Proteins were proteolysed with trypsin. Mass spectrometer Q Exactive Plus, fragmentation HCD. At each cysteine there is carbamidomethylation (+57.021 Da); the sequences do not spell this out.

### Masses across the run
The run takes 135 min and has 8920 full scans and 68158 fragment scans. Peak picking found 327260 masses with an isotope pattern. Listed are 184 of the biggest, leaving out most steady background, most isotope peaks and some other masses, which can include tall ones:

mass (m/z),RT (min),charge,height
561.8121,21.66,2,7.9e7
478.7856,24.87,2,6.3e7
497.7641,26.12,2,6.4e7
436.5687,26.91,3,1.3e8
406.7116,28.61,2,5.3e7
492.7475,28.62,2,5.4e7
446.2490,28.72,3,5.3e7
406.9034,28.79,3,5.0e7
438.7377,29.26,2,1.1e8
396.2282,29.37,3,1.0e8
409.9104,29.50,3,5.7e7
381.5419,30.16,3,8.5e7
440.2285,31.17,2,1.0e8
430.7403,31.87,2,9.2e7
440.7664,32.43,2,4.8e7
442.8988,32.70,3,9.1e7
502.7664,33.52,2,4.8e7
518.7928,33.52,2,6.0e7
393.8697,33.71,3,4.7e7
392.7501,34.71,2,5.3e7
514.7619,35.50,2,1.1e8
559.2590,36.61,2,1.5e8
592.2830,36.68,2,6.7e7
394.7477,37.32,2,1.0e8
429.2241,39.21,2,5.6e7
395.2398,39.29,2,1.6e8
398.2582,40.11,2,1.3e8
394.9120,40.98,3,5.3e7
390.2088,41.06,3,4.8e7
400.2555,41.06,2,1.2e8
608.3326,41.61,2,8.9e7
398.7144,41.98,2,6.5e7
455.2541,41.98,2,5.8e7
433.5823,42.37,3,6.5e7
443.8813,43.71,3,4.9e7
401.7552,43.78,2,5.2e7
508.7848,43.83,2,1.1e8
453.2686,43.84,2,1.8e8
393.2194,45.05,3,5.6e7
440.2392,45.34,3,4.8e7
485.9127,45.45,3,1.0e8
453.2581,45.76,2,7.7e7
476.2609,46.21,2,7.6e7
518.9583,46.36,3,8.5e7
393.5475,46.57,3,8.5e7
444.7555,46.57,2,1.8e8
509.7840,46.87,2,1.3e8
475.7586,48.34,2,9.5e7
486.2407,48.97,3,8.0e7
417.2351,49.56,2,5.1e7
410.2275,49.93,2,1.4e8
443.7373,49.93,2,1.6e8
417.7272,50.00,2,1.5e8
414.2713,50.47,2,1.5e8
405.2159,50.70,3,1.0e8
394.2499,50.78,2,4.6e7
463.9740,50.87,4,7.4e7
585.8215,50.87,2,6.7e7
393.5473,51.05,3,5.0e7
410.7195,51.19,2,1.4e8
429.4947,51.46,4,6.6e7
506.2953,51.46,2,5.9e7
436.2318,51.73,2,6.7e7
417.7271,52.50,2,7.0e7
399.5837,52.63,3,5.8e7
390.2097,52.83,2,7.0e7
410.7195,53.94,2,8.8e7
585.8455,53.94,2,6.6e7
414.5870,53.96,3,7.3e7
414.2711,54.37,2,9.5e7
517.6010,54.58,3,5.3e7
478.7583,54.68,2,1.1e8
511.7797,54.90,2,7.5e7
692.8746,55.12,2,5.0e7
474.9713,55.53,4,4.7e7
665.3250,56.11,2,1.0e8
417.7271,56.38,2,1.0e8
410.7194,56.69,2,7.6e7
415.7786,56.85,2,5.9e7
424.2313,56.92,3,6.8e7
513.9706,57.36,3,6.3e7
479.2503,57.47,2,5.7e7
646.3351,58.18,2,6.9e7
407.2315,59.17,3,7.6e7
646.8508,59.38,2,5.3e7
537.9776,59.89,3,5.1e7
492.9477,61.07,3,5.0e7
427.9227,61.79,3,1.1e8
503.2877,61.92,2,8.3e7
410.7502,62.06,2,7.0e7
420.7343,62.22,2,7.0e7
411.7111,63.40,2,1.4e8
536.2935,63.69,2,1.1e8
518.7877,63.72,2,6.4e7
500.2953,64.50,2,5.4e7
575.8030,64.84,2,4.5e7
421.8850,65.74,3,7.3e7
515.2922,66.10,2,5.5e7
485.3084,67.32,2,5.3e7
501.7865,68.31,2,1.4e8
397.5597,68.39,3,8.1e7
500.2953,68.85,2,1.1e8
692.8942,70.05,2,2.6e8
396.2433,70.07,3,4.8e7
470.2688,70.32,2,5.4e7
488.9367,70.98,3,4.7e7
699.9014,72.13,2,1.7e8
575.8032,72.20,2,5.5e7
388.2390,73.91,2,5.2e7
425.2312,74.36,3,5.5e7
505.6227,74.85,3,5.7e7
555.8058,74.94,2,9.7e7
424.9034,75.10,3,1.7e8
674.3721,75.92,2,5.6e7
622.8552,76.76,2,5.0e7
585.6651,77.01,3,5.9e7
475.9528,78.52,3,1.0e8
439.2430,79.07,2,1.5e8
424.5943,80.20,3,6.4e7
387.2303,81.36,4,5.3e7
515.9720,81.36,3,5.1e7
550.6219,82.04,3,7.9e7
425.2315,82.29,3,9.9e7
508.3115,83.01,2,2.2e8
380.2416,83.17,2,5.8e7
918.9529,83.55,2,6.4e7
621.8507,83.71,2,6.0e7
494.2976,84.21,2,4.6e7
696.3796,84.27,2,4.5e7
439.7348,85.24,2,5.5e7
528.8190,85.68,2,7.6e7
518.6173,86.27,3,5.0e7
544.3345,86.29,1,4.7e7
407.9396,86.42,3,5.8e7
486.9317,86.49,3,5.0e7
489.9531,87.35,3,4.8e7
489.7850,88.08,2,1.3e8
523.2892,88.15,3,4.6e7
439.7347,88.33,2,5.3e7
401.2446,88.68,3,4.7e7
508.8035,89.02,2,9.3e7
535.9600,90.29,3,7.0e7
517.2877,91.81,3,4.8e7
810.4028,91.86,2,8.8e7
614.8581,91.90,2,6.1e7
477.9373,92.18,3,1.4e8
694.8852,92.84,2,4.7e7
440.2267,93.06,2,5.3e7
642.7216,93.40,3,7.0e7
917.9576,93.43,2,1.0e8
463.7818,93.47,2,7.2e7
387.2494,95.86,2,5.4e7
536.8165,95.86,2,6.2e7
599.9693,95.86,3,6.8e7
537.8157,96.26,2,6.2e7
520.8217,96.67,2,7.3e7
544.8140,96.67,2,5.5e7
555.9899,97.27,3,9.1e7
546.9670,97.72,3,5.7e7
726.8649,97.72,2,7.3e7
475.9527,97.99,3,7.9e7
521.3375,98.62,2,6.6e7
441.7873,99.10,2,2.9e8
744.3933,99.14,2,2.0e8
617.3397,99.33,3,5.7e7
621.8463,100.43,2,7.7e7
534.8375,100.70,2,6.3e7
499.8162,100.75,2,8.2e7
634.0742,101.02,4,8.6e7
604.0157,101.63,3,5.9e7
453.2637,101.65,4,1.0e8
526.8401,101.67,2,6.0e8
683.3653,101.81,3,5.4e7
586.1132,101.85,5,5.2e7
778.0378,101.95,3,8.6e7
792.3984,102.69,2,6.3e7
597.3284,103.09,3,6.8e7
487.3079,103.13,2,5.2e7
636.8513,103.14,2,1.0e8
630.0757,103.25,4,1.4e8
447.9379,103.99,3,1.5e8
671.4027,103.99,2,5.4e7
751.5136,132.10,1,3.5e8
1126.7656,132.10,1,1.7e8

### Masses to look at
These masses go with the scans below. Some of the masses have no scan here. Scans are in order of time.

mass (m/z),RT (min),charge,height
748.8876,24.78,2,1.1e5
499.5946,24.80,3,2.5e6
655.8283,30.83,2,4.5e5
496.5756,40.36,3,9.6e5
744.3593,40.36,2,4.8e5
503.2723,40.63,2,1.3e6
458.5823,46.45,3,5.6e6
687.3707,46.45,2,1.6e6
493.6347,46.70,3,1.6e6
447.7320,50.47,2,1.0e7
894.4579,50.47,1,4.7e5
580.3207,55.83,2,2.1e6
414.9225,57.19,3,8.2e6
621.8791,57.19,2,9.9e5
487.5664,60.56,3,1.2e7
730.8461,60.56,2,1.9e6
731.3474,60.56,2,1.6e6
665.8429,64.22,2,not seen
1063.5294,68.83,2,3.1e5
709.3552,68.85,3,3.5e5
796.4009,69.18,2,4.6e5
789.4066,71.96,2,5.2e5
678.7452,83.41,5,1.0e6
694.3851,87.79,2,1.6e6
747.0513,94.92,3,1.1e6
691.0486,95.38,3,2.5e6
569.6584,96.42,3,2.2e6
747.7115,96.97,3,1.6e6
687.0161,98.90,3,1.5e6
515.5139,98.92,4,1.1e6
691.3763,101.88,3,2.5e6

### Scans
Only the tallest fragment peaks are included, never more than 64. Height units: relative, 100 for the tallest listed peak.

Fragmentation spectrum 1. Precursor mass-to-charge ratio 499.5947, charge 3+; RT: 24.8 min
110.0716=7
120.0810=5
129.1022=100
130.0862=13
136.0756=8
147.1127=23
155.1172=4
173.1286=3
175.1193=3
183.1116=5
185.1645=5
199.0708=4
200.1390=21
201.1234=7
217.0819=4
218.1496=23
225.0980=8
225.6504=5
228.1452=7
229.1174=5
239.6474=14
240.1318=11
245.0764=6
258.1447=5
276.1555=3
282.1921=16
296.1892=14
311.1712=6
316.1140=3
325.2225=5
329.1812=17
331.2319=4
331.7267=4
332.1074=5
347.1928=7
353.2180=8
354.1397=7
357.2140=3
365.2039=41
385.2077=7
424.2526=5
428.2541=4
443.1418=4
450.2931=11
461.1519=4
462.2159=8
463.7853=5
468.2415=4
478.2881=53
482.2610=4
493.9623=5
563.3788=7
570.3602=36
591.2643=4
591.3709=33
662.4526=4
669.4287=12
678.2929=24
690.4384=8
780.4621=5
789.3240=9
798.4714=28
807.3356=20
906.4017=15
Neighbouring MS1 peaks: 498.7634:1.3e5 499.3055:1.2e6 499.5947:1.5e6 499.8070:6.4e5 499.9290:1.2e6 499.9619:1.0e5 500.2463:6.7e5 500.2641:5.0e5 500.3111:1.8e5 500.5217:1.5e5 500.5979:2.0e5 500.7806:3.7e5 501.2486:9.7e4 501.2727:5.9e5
Best match: ARHILVESEDEAK
Match probability: 99%
Other possibilities: nothing close
Assignments:
147.1127: y1
218.1496: y2
347.1928: y3
462.2159: y4
591.2643: y5
678.2929: y6
807.3356: y7
906.4017: y8
228.1452: b2
365.2039: b3
478.2881: b4
239.6474: b4 2+
591.3709: b5
296.1892: b5 2+
690.4384: b6
129.1022: y1-H2O
130.0862: y1-NH3
200.1390: y2-H2O
201.1234: y2-NH3
329.1812: y3-H2O
789.3240: y7-H2O
450.2931: a4
563.3788: a5
199.0708: internal-ES-H2O
217.0819: internal-ES
229.1174: internal-VE
245.0764: internal-ED
316.1140: internal-DEA
332.1074: internal-SED
461.1519: internal-ESED
110.0716: imm(H)

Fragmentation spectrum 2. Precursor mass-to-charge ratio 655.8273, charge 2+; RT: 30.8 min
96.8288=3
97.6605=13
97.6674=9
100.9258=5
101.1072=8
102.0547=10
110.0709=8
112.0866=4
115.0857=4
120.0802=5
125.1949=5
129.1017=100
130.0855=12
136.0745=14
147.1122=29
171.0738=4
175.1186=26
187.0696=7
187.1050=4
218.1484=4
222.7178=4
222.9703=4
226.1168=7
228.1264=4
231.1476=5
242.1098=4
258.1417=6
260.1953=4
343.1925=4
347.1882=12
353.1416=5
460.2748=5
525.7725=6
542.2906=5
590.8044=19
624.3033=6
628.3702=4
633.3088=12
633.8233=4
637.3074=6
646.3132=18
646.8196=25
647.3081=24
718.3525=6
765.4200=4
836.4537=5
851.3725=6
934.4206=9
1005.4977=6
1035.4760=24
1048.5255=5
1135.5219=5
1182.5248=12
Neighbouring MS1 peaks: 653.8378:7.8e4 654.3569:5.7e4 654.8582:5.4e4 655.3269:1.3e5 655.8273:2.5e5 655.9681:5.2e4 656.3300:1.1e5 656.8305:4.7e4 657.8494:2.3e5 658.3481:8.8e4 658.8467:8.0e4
Best match: KFTSEEEIAEK
Match probability: 95%
Other possibilities: nothing close
Assignments:
147.1122: y1
347.1882: y3
460.2748: y4
718.3525: y6
934.4206: y8
1035.4760: y9
1182.5248: y10
851.3725: b7
129.1017: y1-H2O
130.0855: y1-NH3
258.1417: y2-H2O
101.1072: a1
646.8196: precursor-H2O 2+
647.3081: precursor-NH3 2+
102.0547: imm(E)
120.0802: imm(F)

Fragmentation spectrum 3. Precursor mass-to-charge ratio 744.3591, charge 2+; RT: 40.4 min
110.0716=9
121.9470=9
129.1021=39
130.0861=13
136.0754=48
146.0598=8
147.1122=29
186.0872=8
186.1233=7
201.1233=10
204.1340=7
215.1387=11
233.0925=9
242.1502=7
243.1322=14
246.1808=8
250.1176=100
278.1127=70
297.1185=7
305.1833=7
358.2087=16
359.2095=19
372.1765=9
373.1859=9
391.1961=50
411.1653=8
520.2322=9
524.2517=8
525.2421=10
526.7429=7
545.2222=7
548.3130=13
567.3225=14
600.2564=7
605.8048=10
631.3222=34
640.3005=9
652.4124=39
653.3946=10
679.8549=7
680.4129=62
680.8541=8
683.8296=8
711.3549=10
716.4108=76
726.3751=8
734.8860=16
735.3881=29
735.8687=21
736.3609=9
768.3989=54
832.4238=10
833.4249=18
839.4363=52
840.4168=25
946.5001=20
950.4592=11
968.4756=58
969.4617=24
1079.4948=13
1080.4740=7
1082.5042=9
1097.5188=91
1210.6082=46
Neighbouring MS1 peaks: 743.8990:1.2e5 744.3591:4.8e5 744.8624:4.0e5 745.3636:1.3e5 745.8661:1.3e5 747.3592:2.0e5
Best match: NYLEEAGYSRTGK
Match probability: 99%
Other possibilities: nothing close
Assignments:
147.1122: y1
204.1340: y2
305.1833: y3
548.3130: y5
768.3989: y7
839.4363: y8
968.4756: y9
1097.5188: y10
1210.6082: y11
605.8048: y11 2+
278.1127: b2
391.1961: b3
129.1021: y1-H2O
130.0861: y1-NH3
186.1233: y2-H2O
950.4592: y9-H2O
373.1859: b3-H2O
250.1176: a2
215.1387: internal-LE-CO
243.1322: internal-LE
372.1765: internal-LEE
136.0754: imm(Y)

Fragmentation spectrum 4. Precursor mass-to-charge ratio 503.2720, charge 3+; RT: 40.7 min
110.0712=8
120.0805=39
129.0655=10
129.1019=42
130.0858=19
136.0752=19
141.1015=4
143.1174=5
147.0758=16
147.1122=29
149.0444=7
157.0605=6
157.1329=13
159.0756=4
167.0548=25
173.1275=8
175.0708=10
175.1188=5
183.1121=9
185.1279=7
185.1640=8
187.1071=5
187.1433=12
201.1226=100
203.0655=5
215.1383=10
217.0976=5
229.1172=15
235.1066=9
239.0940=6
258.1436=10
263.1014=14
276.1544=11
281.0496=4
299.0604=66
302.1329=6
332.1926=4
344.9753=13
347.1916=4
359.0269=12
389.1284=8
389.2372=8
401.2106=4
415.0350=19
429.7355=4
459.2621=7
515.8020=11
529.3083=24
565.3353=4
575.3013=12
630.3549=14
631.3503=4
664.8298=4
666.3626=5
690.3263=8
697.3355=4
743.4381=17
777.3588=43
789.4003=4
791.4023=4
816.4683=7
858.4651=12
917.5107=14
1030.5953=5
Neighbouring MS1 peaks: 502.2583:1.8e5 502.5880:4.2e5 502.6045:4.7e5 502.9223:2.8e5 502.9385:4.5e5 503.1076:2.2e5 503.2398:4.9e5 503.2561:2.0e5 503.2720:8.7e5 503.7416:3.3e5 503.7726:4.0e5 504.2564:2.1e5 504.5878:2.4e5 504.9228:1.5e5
Best match: SSSDVLTSGRAIGQK selected as M+2
Match probability: 99%
Other possibilities: nothing close
Assignments:
147.1122: y1
332.1926: y3
816.4683: y8
917.5107: y9
459.2621: y9 2+
1030.5953: y10
515.8020: y10 2+
565.3353: y11 2+
666.3626: y13 2+
175.0708: b2
690.3263: b7
777.3588: b8
129.1019: y1-H2O
130.0858: y1-NH3
258.1436: y2-NH3
157.0605: b2-H2O
147.0758: a2
302.1329: internal-SDV

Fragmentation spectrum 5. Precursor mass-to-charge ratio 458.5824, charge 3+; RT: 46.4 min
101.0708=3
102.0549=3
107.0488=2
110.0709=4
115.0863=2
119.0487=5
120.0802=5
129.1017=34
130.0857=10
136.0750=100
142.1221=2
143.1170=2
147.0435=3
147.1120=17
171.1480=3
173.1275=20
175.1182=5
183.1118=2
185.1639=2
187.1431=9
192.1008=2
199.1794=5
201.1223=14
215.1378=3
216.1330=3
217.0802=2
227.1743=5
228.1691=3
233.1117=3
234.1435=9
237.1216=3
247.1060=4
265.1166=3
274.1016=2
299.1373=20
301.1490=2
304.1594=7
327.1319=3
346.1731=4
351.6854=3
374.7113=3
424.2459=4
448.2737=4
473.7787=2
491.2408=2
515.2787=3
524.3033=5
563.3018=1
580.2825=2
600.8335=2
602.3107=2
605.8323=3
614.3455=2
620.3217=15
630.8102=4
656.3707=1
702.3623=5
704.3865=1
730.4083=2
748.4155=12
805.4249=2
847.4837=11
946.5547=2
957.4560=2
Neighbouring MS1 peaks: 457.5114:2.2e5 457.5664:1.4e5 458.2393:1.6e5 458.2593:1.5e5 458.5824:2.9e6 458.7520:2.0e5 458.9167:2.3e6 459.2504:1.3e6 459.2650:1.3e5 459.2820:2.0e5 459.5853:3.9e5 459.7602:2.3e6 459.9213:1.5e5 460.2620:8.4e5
Best match: YYTVVKGDTLSK
Match probability: 99%
Other possibilities: nothing close
Assignments:
147.1120: y1
234.1435: y2
448.2737: y4
563.3018: y5
620.3217: y6
748.4155: y7
374.7113: y7 2+
847.4837: y8
424.2459: y8 2+
946.5547: y9
473.7787: y9 2+
524.3033: y10 2+
605.8323: y11 2+
327.1319: b2
129.1017: y1-H2O
130.0857: y1-NH3
216.1330: y2-H2O
602.3107: y6-H2O
730.4083: y7-H2O
299.1373: a2
173.1275: internal-TV-CO
183.1118: internal-TV-H2O
187.1431: internal-TL-CO
201.1223: internal-TV
215.1378: internal-TL
217.0802: internal-DT
228.1691: internal-VK
237.1216: internal-YT-CO
247.1060: internal-YT-H2O
265.1166: internal-YT
274.1016: internal-GDT
301.1490: internal-KGD
136.0750: imm(Y)

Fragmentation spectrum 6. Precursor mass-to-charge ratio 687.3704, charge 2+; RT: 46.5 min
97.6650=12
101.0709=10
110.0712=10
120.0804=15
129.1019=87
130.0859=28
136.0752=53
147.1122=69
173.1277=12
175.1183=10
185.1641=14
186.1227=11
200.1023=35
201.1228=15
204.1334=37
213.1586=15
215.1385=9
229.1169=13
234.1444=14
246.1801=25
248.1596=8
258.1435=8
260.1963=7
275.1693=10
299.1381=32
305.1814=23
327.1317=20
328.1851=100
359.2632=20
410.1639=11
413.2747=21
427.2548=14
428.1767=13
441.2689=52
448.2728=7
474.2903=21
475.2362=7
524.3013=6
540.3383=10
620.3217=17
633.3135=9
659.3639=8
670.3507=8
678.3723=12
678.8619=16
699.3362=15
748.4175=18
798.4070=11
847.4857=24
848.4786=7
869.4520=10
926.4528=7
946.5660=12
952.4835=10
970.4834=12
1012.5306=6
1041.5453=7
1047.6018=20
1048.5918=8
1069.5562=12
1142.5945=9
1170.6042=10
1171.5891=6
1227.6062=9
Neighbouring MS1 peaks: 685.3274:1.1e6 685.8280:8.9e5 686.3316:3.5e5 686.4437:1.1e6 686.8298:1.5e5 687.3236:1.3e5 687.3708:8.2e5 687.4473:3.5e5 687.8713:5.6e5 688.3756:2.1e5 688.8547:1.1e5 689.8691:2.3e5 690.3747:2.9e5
Same neutral mass as scan 5, at another charge and at about the same time. Shared peaks include scan 5's y1, y2, y4, y6, y7, y8, y9 and y10 2+.
Best match: YYTVVKGDTLSK
Match probability: 99%
Other possibilities: nothing close
Assignments:
147.1122: y1
234.1444: y2
448.2728: y4
620.3217: y6
748.4175: y7
847.4857: y8
946.5660: y9
1047.6018: y10
524.3013: y10 2+
327.1317: b2
428.1767: b3
926.4528: b8
1227.6062: b11
129.1019: y1-H2O
130.0859: y1-NH3
410.1639: b3-H2O
299.1381: a2
678.3723: precursor-H2O 2+
678.8619: precursor-NH3 2+
136.0752: imm(Y)

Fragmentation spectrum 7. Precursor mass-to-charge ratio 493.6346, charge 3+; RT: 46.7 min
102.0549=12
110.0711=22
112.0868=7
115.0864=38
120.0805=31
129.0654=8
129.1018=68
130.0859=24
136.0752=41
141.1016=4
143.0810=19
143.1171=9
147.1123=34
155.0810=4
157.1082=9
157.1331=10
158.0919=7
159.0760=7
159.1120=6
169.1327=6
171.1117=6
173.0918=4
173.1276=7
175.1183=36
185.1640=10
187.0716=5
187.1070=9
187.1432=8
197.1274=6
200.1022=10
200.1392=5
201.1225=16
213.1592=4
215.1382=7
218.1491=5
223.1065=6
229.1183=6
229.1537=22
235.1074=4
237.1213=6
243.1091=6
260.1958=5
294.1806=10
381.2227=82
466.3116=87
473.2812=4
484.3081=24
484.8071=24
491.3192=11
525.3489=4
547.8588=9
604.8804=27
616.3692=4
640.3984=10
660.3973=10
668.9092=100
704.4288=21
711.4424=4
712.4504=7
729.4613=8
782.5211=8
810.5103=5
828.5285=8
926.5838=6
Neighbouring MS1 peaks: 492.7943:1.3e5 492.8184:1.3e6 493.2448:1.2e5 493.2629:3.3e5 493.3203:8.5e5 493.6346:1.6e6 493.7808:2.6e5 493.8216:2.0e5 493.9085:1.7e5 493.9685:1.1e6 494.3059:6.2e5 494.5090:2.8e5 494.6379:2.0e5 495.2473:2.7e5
Best match: AAGANILRGGVVKPR
Match probability: 99%
Other possibilities: nothing close
Assignments:
175.1183: y1
712.4504: y7
491.3192: y9 2+
547.8588: y10 2+
604.8804: y11 2+
640.3984: y12 2+
668.9092: y13 2+
704.4288: y14 2+
143.0810: b2
200.1022: b3
157.1082: y1-H2O
158.0919: y1-NH3
660.3973: y13-NH3 2+
115.0864: a2
243.1091: internal-GAN
112.0868: imm(R-NH3)

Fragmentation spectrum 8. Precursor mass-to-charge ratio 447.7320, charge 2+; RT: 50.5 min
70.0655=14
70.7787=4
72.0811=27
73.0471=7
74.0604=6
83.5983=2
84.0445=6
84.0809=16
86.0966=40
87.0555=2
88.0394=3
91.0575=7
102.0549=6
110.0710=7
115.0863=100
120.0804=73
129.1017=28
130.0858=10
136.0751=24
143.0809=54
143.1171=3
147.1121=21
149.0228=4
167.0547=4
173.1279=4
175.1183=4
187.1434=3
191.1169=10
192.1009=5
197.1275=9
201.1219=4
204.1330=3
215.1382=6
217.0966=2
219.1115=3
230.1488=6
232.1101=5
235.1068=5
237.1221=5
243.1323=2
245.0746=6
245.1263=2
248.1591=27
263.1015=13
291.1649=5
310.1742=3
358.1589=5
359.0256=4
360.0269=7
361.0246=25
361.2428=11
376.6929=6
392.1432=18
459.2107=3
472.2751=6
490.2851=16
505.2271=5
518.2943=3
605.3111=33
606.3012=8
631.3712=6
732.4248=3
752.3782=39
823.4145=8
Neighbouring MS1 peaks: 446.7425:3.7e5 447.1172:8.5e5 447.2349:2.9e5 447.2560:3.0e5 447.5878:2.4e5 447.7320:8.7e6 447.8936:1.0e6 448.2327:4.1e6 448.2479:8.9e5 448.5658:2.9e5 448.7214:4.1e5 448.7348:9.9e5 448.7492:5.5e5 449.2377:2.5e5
Best match: AAFDELTK
Match probability: 99%
Other possibilities: nothing close
Assignments:
147.1121: y1
248.1591: y2
361.2428: y3
490.2851: y4
605.3111: y5
752.3782: y6
376.6929: y6 2+
823.4145: y7
143.0809: b2
129.1017: y1-H2O
130.0858: y1-NH3
230.1488: y2-H2O
472.2751: y4-H2O
115.0863: a2
187.1434: internal-LT-CO
191.1169: internal-AF-CO
197.1275: internal-LT-H2O
215.1382: internal-LT
219.1115: internal-AF
235.1068: internal-FD-CO
243.1323: internal-EL
245.0746: internal-DE
263.1015: internal-FD
358.1589: internal-DEL
392.1432: internal-FDE
505.2271: internal-FDEL
74.0604: imm(T)
84.0445: imm(E-H2O)
84.0809: imm(K-NH3)
86.0966: imm(L/I)
88.0394: imm(D)
102.0549: imm(E)
120.0804: imm(F)

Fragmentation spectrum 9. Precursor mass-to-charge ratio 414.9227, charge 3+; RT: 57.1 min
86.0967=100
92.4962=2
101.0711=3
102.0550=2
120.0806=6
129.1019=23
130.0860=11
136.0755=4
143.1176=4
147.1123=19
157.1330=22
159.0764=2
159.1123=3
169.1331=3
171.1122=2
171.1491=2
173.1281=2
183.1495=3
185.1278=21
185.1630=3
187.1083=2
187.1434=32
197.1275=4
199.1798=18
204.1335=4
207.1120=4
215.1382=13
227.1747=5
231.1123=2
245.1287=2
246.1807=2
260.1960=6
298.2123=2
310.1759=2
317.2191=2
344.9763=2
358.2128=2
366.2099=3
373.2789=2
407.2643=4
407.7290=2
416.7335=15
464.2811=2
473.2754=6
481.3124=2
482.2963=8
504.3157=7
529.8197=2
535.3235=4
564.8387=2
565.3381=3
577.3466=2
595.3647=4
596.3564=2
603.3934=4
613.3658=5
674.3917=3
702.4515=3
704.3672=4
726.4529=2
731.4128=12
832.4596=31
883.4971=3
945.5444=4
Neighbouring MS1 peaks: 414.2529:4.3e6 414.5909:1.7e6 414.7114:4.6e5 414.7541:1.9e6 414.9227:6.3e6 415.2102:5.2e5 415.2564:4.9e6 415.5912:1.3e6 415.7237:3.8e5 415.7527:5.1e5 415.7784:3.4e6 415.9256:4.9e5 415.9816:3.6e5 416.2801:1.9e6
Best match: IALITGGSRGIGK
Match probability: 99%
Other possibilities: nothing close
Assignments:
147.1123: y1
204.1335: y2
317.2191: y3
159.1123: y3 2+
674.3917: y7
731.4128: y8
366.2099: y8 2+
832.4596: y9
416.7335: y9 2+
945.5444: y10
473.2754: y10 2+
529.8197: y11 2+
565.3381: y12 2+
185.1278: b2
298.2123: b3
129.1019: y1-H2O
130.0860: y1-NH3
187.1083: y2-NH3
407.7290: y9-H2O 2+
157.1330: a2
143.1176: internal-GI-CO
159.0764: internal-TG
171.1122: internal-GI
187.1434: internal-IT-CO
197.1275: internal-IT-H2O
199.1798: internal-LI-CO
215.1382: internal-IT
227.1747: internal-LI
86.0967: imm(L/I)

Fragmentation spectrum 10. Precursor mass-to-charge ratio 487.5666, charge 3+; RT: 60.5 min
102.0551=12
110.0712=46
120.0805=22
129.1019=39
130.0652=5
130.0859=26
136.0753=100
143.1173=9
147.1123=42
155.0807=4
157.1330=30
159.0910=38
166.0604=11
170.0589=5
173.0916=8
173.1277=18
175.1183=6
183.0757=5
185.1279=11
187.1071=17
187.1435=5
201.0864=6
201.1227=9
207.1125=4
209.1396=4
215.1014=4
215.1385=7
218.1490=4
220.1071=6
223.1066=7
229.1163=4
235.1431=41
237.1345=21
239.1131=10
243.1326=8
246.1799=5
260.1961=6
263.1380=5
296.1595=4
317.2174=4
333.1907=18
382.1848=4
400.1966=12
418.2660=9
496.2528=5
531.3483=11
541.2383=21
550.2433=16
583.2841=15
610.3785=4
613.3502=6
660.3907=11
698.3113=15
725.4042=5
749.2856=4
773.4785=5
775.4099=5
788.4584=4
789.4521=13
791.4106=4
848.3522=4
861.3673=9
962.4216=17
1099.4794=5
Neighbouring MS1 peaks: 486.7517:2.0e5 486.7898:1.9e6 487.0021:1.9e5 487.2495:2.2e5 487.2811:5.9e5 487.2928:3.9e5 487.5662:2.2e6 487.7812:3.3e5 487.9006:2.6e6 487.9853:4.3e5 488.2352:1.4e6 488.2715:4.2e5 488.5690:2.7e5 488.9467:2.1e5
Best match: VYVHTYDSYWK
Match probability: 99%
Other possibilities: nothing close
Assignments:
147.1123: y1
333.1907: y2
496.2528: y3
583.2841: y4
698.3113: y5
861.3673: y6
962.4216: y7
1099.4794: y8
550.2433: y8 2+
263.1380: b2
129.1019: y1-H2O
130.0859: y1-NH3
541.2383: y8-H2O 2+
235.1431: a2
209.1396: internal-VH-CO
237.1345: internal-VH
239.1131: internal-HT
400.1966: internal-YVH
110.0712: imm(H)
136.0753: imm(Y)
159.0910: imm(W)

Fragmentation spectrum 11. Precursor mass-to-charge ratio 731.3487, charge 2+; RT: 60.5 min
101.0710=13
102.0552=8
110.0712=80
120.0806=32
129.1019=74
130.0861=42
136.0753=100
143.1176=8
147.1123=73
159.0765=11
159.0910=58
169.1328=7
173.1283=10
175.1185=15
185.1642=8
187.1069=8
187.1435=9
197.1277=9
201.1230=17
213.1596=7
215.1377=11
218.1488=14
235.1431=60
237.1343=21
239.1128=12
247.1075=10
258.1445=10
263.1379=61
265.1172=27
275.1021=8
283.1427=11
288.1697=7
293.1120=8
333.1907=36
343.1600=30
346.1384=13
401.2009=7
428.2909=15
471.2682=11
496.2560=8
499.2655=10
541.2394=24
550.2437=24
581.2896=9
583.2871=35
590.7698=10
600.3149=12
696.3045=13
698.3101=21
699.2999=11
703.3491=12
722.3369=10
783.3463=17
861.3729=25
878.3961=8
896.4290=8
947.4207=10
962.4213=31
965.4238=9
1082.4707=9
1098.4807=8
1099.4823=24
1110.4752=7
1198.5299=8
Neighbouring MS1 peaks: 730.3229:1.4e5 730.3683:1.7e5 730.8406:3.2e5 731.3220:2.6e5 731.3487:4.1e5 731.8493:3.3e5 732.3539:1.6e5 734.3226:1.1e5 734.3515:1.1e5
Best match: VYVHTYDSYWK selected as M+1
Match probability: 99%
Other possibilities: nothing close
Assignments:
147.1123: y1
333.1907: y2
496.2560: y3
583.2871: y4
698.3101: y5
861.3729: y6
962.4213: y7
1099.4823: y8
550.2437: y8 2+
1198.5299: y9
263.1379: b2
499.2655: b4
600.3149: b5
878.3961: b7
965.4238: b8
129.1019: y1-H2O
130.0861: y1-NH3
541.2394: y8-H2O 2+
590.7698: y9-H2O 2+
947.4207: b8-H2O
1110.4752: b9-H2O
235.1431: a2
471.2682: a4
722.3369: precursor-NH3 2+
237.1343: internal-VH
239.1128: internal-HT
247.1075: internal-TY-H2O
265.1172: internal-TY
110.0712: imm(H)
136.0753: imm(Y)
159.0910: imm(W)

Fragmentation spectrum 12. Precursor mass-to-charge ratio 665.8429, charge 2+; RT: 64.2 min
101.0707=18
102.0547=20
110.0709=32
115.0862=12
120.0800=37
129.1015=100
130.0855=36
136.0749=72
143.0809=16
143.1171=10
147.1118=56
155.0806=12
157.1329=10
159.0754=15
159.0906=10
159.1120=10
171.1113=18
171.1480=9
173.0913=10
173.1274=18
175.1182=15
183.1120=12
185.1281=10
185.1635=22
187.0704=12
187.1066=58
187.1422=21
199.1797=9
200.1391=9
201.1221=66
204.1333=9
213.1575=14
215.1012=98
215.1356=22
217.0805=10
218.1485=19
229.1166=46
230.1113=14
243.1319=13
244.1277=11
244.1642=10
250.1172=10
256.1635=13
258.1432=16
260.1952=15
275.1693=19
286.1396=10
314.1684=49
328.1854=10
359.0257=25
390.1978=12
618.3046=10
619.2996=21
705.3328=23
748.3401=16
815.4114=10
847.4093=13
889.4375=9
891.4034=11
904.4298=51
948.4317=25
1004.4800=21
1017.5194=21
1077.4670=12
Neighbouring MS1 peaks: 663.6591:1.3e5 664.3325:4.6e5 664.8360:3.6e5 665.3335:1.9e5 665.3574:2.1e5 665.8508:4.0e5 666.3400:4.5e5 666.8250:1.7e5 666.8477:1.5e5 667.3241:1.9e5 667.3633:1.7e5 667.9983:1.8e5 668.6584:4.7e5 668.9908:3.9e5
Best match: DVVLGVESAADQK
Match probability: 99%
Other possibilities: nothing close
Assignments:
147.1118: y1
275.1693: y2
390.1978: y3
619.2996: y6
748.3401: y7
847.4093: y8
904.4298: y9
1017.5194: y10
215.1012: b2
314.1684: b3
129.1015: y1-H2O
130.0855: y1-NH3
258.1432: y2-NH3
187.1066: a2
230.1113: internal-SAA
286.1396: internal-GVE
101.0707: imm(Q)
102.0547: imm(E)
Another precursor seems to contribute: AALEGWSGEDVAK (2+), giving b2 143.0809, y2 218.1485, b3 256.1635, y6 618.3046, y7 705.3328, y9 948.4317

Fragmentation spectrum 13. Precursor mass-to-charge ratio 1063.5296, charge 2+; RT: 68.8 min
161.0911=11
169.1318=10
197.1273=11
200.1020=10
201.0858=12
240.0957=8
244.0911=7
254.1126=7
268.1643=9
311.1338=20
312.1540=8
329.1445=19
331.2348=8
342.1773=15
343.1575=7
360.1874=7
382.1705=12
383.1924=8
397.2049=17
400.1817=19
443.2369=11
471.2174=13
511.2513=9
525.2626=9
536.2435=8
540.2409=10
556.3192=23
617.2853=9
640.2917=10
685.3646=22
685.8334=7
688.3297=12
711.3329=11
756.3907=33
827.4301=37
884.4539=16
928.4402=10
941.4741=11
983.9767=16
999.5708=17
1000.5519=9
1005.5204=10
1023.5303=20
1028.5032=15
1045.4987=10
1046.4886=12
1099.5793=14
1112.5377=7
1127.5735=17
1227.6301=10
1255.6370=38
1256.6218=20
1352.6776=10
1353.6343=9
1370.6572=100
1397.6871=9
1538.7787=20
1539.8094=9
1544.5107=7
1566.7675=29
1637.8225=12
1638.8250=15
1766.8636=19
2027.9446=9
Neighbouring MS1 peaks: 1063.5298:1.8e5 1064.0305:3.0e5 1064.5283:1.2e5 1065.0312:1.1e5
Best match: GARSAIEAAGGSVQDPVAEQAAA
Match probability: 99%
Other possibilities: nothing close
Assignments:
161.0911: y2
360.1874: y4
443.2369: b5
556.3192: b6
685.3646: b7
756.3907: b8
827.4301: b9
884.4539: b10
941.4741: b11
1028.5032: b12
1127.5735: b13
1255.6370: b14
1370.6572: b15
685.8334: b15 2+
1566.7675: b17
1637.8225: b18
1766.8636: b19
342.1773: y4-H2O
343.1575: y4-NH3
471.2174: y5-H2O
1353.6343: b15-NH3
1099.5793: a13
1227.6301: a14
1538.7787: a17
169.1318: internal-PV-CO
197.1273: internal-PV
200.1020: internal-QA
201.0858: internal-EA
244.0911: internal-QD
268.1643: internal-PVA
311.1338: internal-AEQ-H2O
312.1540: internal-DPV
329.1445: internal-AEQ
383.1924: internal-DPVA
397.2049: internal-PVAE
400.1817: internal-AEQA
525.2626: internal-PVAEQ
1638.8250: b18 M+1

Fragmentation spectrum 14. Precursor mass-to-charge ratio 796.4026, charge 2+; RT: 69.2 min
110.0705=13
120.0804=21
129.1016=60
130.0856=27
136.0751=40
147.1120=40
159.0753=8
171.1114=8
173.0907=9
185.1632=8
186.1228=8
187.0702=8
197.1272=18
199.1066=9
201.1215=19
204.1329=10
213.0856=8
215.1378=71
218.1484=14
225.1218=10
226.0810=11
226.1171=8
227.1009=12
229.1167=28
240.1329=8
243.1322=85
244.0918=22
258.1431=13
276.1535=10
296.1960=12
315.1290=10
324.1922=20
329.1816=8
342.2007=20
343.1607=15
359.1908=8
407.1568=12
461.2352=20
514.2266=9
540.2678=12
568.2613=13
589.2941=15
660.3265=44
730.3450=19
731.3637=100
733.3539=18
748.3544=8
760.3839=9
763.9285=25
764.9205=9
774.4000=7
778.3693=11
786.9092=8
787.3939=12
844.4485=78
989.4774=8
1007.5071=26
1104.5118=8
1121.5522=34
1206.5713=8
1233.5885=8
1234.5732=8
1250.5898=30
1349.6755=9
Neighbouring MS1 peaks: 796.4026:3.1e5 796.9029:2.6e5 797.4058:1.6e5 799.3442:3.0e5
Best match: ELVENYIAAQNEAK
Match probability: 99%
Other possibilities: nothing close
Assignments:
147.1120: y1
218.1484: y2
461.2352: y4
589.2941: y5
660.3265: y6
731.3637: y7
844.4485: y8
1007.5071: y9
1121.5522: y10
1250.5898: y11
243.1322: b2
342.2007: b3
129.1016: y1-H2O
130.0856: y1-NH3
201.1215: y2-NH3
329.1816: y3-H2O
225.1218: b2-H2O
324.1922: b3-H2O
568.2613: b5-NH3
215.1378: a2
787.3939: precursor-H2O 2+
226.0810: internal-EN-H2O
229.1167: internal-VE
244.0918: internal-EN
315.1290: internal-NEA
343.1607: internal-VEN
407.1568: internal-ENY
136.0751: imm(Y)

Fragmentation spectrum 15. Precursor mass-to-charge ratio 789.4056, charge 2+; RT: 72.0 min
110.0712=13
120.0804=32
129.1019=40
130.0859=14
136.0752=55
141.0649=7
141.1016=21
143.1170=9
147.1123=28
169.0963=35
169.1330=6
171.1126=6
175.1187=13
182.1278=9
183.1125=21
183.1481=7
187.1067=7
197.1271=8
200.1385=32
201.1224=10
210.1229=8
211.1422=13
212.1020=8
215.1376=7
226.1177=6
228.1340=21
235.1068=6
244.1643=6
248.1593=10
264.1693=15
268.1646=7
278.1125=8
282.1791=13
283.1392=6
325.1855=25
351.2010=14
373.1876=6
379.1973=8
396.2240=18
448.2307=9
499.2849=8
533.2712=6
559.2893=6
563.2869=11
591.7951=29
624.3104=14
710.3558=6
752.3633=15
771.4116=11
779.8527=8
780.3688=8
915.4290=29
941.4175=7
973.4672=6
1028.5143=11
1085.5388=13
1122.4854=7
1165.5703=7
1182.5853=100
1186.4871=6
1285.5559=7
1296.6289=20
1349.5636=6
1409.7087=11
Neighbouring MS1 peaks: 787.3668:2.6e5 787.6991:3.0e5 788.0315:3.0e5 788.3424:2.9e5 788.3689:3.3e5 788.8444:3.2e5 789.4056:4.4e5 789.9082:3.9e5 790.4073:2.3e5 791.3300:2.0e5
Best match: APLNPGLYQGAYSAR
Match probability: 99%
Other possibilities: nothing close
Assignments:
175.1187: y1
624.3104: y6
752.3633: y7
915.4290: y8
1028.5143: y9
1085.5388: y10
1182.5853: y11
591.7951: y11 2+
1296.6289: y12
1409.7087: y13
169.0963: b2
282.1791: b3
396.2240: b4
1165.5703: y11-NH3
264.1693: b3-H2O
379.1973: b4-NH3
533.2712: b6-NH3
141.1016: a2
143.1170: internal-GL-CO
171.1126: internal-GL
183.1481: internal-PL-CO
200.1385: internal-LN-CO
211.1422: internal-PL
212.1020: internal-NP
228.1340: internal-LN
235.1068: internal-AY
268.1646: internal-PGL
325.1855: internal-PLN
559.2893: internal-PGLYQ
136.0752: imm(Y)

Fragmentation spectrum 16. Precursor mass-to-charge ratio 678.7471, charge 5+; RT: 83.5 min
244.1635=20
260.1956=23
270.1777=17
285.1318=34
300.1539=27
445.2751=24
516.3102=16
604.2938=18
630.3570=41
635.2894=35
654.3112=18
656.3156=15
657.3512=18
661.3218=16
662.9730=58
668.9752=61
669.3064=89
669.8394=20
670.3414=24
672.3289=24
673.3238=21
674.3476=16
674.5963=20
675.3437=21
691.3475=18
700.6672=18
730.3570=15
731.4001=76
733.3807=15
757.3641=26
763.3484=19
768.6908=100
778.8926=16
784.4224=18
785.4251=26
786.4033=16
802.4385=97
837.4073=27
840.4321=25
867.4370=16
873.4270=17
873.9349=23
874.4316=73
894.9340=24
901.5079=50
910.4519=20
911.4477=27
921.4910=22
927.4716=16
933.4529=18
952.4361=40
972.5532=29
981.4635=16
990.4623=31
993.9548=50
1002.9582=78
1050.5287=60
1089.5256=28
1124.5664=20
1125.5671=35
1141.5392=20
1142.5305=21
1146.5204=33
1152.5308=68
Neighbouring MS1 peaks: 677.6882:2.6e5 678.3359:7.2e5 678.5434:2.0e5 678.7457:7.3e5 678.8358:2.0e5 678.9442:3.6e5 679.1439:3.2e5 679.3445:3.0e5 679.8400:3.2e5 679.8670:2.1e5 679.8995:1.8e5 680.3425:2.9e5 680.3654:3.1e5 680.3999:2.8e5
Best match: KAGYTAVVSHRSGETEDDTIADIAVATNAGQIK selected as M+1
Match probability: 90%
Other possibilities: nothing close
Assignments:
260.1956: y2
445.2751: y4
516.3102: y5
630.3570: y6
731.4001: y7
802.4385: y8
901.5079: y9
972.5532: y10
837.4073: b16 2+
894.9340: b17 2+
952.4361: b18 2+
635.2894: b18 3+
1002.9582: b19 2+
668.9752: b19 3+
730.3570: b21 3+
1152.5308: b22 2+
768.6908: b22 3+
784.4224: y8-H2O
674.3476: b7-NH3
993.9548: b19-H2O 2+
270.1777: internal-AVV
300.1539: internal-IAD
669.3064: b19 3+ M+1
785.4251: y8-H2O M+1

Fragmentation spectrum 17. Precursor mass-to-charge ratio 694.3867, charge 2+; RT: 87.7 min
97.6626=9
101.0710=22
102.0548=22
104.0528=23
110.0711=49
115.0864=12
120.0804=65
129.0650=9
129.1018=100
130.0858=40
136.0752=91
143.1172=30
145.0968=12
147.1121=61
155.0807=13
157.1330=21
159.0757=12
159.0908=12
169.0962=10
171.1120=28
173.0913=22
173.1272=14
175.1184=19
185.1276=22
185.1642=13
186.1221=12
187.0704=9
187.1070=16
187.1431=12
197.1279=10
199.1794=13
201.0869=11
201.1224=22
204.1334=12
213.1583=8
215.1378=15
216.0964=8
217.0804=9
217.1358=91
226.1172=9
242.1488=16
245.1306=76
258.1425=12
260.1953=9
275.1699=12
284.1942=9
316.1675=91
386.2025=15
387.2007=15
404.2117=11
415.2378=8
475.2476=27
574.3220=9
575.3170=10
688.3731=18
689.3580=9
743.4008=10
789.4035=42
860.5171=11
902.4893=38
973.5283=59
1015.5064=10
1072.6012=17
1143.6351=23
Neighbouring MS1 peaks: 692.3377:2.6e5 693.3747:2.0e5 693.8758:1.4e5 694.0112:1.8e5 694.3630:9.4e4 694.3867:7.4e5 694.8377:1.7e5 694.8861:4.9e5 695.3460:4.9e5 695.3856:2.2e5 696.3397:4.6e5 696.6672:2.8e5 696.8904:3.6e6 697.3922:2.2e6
Best match: MLAVALTNVAEQK
Match probability: 99%
Other possibilities: nothing close
Assignments:
147.1121: y1
275.1699: y2
404.2117: y3
475.2476: y4
574.3220: y5
789.4035: y7
902.4893: y8
973.5283: y9
1072.6012: y10
1143.6351: y11
245.1306: b2
316.1675: b3
415.2378: b4
129.1018: y1-H2O
130.0858: y1-NH3
258.1425: y2-NH3
386.2025: y3-H2O
217.1358: a2
143.1172: internal-AV-CO
157.1330: internal-LA-CO
171.1120: internal-AV
173.0913: internal-AE-CO
185.1276: internal-LA
187.1431: internal-LT-CO
197.1279: internal-LT-H2O
201.0869: internal-AE
215.1378: internal-LT
216.0964: internal-TN
242.1488: internal-AVA
284.1942: internal-LAV
101.0710: imm(Q)
102.0548: imm(E)
104.0528: imm(M)

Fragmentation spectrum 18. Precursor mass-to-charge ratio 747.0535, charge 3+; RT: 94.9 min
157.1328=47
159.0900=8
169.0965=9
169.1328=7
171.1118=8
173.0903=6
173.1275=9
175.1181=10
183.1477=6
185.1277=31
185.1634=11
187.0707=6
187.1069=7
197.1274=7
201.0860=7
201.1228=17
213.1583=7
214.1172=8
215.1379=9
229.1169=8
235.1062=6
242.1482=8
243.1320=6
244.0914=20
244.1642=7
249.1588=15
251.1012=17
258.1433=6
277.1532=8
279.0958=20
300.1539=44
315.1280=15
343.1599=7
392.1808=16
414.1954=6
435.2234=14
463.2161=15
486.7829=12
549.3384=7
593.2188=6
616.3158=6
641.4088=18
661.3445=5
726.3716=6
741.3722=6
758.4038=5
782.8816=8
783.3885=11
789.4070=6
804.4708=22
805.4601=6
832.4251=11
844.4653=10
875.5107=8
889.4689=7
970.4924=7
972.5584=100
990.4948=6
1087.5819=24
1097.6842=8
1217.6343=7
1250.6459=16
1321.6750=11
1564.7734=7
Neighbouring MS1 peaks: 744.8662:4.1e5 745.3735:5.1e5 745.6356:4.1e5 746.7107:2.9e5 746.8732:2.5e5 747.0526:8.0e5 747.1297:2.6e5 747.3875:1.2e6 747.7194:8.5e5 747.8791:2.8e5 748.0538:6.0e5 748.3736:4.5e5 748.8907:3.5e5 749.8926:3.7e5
Best match: ALDYIVNEAYDPAYGARPLK
Match probability: 99%
Other possibilities: nothing close
Assignments:
641.4088: y6
804.4708: y7
875.5107: y8
972.5584: y9
486.7829: y9 2+
1087.5819: y10
1250.6459: y11
1321.6750: y12
661.3445: y12 2+
1564.7734: y14
782.8816: y14 2+
832.4251: y15 2+
970.4924: y17 2+
185.1277: b2
300.1539: b3
463.2161: b4
789.4070: b7
157.1328: a2
435.2234: a4
741.3722: precursor-NH3 3+
169.0965: internal-PA
173.0903: internal-EA-CO
185.1634: internal-IV-CO
201.0860: internal-EA
201.1228: internal-LD-CO
213.1583: internal-IV
214.1172: internal-VN
229.1169: internal-LD
235.1062: internal-AY
244.0914: internal-NE
249.1588: internal-YI-CO
251.1012: internal-DY-CO
277.1532: internal-YI
279.0958: internal-DY
315.1280: internal-NEA
343.1599: internal-VNE
392.1808: internal-LDY
414.1954: internal-VNEA
616.3158: internal-PAYGAR
783.3885: y14 2+ M+1

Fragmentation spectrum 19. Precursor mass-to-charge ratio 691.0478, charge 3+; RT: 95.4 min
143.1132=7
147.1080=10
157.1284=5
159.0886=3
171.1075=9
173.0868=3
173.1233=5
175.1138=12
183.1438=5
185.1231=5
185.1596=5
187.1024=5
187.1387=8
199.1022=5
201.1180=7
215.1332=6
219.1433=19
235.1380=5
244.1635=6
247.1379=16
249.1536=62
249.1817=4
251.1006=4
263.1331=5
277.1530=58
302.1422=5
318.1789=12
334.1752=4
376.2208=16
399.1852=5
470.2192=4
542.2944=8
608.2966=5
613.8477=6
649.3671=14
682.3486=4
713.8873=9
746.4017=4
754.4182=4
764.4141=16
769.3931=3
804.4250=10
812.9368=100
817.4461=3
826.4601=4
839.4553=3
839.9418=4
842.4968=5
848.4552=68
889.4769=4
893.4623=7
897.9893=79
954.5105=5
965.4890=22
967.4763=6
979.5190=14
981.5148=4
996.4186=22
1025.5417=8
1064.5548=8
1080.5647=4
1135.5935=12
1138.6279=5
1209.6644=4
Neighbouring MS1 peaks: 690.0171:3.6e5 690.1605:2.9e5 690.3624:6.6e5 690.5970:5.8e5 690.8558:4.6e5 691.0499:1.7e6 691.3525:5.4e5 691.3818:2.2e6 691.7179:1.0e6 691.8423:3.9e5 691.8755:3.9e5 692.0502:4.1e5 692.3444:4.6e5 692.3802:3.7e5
Best match: LYVAPTEAALAEAQQRIAR
Match probability: 99%
Other possibilities: nothing close
Assignments:
842.4968: y7
613.8477: y11 2+
649.3671: y12 2+
713.8873: y13 2+
764.4141: y14 2+
812.9368: y15 2+
848.4552: y16 2+
897.9893: y17 2+
979.5190: y18 2+
277.1530: b2
376.2208: b3
954.5105: y8-NH3
1025.5417: y9-NH3
1138.6279: y10-NH3
1209.6644: y11-NH3
804.4250: y15-NH3 2+
839.4553: y16-H2O 2+
839.9418: y16-NH3 2+
889.4769: y17-NH3 2+
334.1752: internal-YVA
399.1852: internal-APTE
470.2192: internal-PTEAA

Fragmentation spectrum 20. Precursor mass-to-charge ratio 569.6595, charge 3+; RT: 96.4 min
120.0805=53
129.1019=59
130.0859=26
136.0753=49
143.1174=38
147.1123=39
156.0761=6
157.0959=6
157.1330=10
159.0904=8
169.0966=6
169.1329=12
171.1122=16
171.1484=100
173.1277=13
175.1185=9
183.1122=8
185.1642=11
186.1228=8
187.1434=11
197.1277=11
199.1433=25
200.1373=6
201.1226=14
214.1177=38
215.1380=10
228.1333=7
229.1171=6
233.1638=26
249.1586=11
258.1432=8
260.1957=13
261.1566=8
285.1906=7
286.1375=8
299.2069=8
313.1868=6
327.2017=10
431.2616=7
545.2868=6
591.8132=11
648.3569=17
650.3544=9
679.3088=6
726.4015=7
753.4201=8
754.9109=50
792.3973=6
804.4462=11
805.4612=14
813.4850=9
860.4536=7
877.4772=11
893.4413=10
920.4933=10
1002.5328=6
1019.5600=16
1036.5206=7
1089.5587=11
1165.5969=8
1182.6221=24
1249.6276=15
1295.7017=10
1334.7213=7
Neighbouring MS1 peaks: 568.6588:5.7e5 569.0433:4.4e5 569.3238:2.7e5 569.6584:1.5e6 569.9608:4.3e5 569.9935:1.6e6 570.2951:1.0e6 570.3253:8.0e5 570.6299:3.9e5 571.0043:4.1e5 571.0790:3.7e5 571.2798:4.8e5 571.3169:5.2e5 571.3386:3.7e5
Best match: VVGGVLYVDRFAGNLK
Match probability: 99%
Other possibilities: nothing close
Assignments:
147.1123: y1
260.1957: y2
431.2616: y4
805.4612: y7
920.4933: y8
1019.5600: y9
1182.6221: y10
591.8132: y10 2+
1295.7017: y11
648.3569: y11 2+
726.4015: y13 2+
754.9109: y14 2+
804.4462: y15 2+
199.1433: b2
313.1868: b4
129.1019: y1-H2O
130.0859: y1-NH3
1002.5328: y9-NH3
1165.5969: y10-NH3
171.1484: a2
285.1906: a4
157.0959: internal-VG
200.1373: internal-NL-CO
214.1177: internal-VGG
228.1333: internal-NL
327.2017: internal-GGVL
120.0805: imm(F)
136.0753: imm(Y)

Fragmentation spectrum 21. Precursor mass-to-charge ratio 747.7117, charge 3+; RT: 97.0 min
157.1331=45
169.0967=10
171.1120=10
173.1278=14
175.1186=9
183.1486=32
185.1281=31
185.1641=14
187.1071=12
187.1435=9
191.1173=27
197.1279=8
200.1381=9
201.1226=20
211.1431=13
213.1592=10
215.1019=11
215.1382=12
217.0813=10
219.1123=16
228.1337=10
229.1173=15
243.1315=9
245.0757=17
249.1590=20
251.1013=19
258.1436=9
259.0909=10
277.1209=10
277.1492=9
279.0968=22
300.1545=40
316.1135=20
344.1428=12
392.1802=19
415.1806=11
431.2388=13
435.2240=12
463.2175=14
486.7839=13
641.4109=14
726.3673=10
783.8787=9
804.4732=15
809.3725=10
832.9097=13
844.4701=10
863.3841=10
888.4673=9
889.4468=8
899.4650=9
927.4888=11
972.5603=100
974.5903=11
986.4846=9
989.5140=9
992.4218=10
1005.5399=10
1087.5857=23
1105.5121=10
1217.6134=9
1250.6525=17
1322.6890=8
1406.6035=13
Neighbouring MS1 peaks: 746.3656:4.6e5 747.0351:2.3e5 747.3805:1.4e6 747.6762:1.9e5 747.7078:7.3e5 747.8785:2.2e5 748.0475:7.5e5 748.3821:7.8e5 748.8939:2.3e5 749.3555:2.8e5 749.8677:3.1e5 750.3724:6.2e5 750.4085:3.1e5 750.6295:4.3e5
Best match: ALDYIVN[Deamidated]EAYDPAYGARPLK selected as M+1
Match probability: 90%
Other possibilities: nothing close
Assignments:
641.4109: y6
804.4732: y7
972.5603: y9
486.7839: y9 2+
1087.5857: y10
1250.6525: y11
832.9097: y15 2+
185.1281: b2
300.1545: b3
463.2175: b4
157.1331: a2
435.2240: a4
316.1135: internal-N[Deamidated]EA
344.1428: internal-VN[Deamidated]E
392.1802: internal-LDY
415.1806: internal-VN[Deamidated]EA

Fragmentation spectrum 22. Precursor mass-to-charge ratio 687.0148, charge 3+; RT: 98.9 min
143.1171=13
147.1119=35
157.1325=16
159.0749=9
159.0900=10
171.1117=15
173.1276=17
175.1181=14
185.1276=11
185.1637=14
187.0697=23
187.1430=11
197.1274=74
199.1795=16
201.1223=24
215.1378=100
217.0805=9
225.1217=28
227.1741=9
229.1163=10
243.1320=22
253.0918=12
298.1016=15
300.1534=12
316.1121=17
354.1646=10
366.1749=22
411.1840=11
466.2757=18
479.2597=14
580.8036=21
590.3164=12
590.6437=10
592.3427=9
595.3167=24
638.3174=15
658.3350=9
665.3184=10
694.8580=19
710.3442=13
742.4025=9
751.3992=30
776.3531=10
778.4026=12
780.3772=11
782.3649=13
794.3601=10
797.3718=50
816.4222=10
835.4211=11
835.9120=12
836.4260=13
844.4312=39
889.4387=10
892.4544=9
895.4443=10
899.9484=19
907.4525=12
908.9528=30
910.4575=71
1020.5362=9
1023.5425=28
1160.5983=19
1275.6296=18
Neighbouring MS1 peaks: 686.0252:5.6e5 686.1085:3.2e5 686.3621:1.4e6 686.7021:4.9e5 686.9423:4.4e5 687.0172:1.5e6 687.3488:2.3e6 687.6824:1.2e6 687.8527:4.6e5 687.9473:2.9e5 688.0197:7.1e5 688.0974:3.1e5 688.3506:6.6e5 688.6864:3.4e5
Best match: EIEGEILN[Deamidated]HIISDEYRK
Match probability: 99%
Other possibilities: nothing close
Assignments:
147.1119: y1
466.2757: y3
595.3167: y4
710.3442: y5
797.3718: y6
910.4575: y7
1023.5425: y8
1160.5983: y9
580.8036: y9 2+
1275.6296: y10
638.3174: y10 2+
694.8580: y11 2+
751.3992: y12 2+
844.4312: y14 2+
908.9528: y15 2+
243.1320: b2
892.4544: y7-H2O
835.4211: y14-H2O 2+
835.9120: y14-NH3 2+
899.9484: y15-H2O 2+
225.1217: b2-H2O
354.1646: b3-H2O
411.1840: b4-H2O
215.1378: a2
159.0749: internal-EG-CO
173.1276: internal-IS-CO
187.0697: internal-EG
199.1795: internal-IL-CO
201.1223: internal-IS
227.1741: internal-IL
229.1163: internal-LN[Deamidated]
253.0918: internal-N[Deamidated]H
298.1016: internal-EGE-H2O
300.1534: internal-IEG
316.1121: internal-EGE
366.1749: internal-LN[Deamidated]H
479.2597: internal-ILN[Deamidated]H

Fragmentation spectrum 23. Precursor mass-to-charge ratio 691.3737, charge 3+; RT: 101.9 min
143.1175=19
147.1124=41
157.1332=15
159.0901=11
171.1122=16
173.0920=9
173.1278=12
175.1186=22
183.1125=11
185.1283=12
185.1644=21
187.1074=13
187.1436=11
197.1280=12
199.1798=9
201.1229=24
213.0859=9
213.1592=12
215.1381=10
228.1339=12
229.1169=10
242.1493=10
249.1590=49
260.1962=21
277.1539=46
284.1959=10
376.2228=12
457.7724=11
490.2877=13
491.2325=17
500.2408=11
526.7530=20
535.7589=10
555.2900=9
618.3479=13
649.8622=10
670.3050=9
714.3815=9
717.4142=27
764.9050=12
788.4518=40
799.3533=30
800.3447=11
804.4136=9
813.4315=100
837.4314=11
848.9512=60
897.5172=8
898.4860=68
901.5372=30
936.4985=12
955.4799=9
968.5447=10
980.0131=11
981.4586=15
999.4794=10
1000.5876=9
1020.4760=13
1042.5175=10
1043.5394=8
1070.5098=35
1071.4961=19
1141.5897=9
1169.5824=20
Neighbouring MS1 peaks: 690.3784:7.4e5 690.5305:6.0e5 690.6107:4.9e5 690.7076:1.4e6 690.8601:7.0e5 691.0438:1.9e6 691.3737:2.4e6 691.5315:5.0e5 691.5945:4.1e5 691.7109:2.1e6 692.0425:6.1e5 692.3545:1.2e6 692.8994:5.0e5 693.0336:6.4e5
Against scan 19, this peptide measures about 0.98 Da heavier. Recurring here: scan 19's b2 and b3. Shifted by that mass, divided by the ion's charge: that scan's y12 2+ to 649.8622, y13 2+ to 714.3815, y14 2+ to 764.9050, y15 2+ to 813.4315, y16 2+ to 848.9512.
Best match: LYVAPTEAALAEAQ[Deamidated]QRIAR
Match probability: 50%
Other possibilities: LYVAPTEAALAEAQQ[Deamidated]RIAR - 45%
The doubt is over which residue is modified.
Assignments (first sequence):
175.1186: y1
649.8622: y12 2+
714.3815: y13 2+
764.9050: y14 2+
813.4315: y15 2+
848.9512: y16 2+
898.4860: y17 2+
980.0131: y18 2+
277.1539: b2
376.2228: b3
249.1590: a2

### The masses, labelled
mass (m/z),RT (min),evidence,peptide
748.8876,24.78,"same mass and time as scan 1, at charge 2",ARHILVESEDEAK
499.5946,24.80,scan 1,ARHILVESEDEAK
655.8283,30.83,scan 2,KFTSEEEIAEK
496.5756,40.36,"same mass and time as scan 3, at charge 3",NYLEEAGYSRTGK
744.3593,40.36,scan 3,NYLEEAGYSRTGK
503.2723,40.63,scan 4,SSSDVLTSGRAIGQK selected as M+2
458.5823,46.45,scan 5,YYTVVKGDTLSK
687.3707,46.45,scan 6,YYTVVKGDTLSK
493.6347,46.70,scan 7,AAGANILRGGVVKPR
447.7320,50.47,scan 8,AAFDELTK
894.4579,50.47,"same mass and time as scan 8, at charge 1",AAFDELTK
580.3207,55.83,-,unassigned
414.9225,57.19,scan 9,IALITGGSRGIGK
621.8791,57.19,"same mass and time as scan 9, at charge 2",IALITGGSRGIGK
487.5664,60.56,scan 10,VYVHTYDSYWK
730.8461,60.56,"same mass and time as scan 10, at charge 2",VYVHTYDSYWK
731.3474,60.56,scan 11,VYVHTYDSYWK selected as M+1
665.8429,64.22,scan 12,DVVLGVESAADQK
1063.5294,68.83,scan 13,GARSAIEAAGGSVQDPVAEQAAA
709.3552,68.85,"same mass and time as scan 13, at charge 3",GARSAIEAAGGSVQDPVAEQAAA
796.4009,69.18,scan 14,ELVENYIAAQNEAK
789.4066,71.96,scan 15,APLNPGLYQGAYSAR
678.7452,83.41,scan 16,KAGYTAVVSHRSGETEDDTIADIAVATNAGQIK selected as M+1
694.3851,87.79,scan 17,MLAVALTNVAEQK
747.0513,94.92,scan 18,ALDYIVNEAYDPAYGARPLK
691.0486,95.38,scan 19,LYVAPTEAALAEAQQRIAR
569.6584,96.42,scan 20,VVGGVLYVDRFAGNLK
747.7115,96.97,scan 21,ALDYIVN[Deamidated]EAYDPAYGARPLK selected as M+1
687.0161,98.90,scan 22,EIEGEILN[Deamidated]HIISDEYRK
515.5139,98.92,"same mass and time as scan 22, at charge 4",EIEGEILN[Deamidated]HIISDEYRK
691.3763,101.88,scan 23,LYVAPTEAALAEAQ[Deamidated]QRIAR (site uncertain)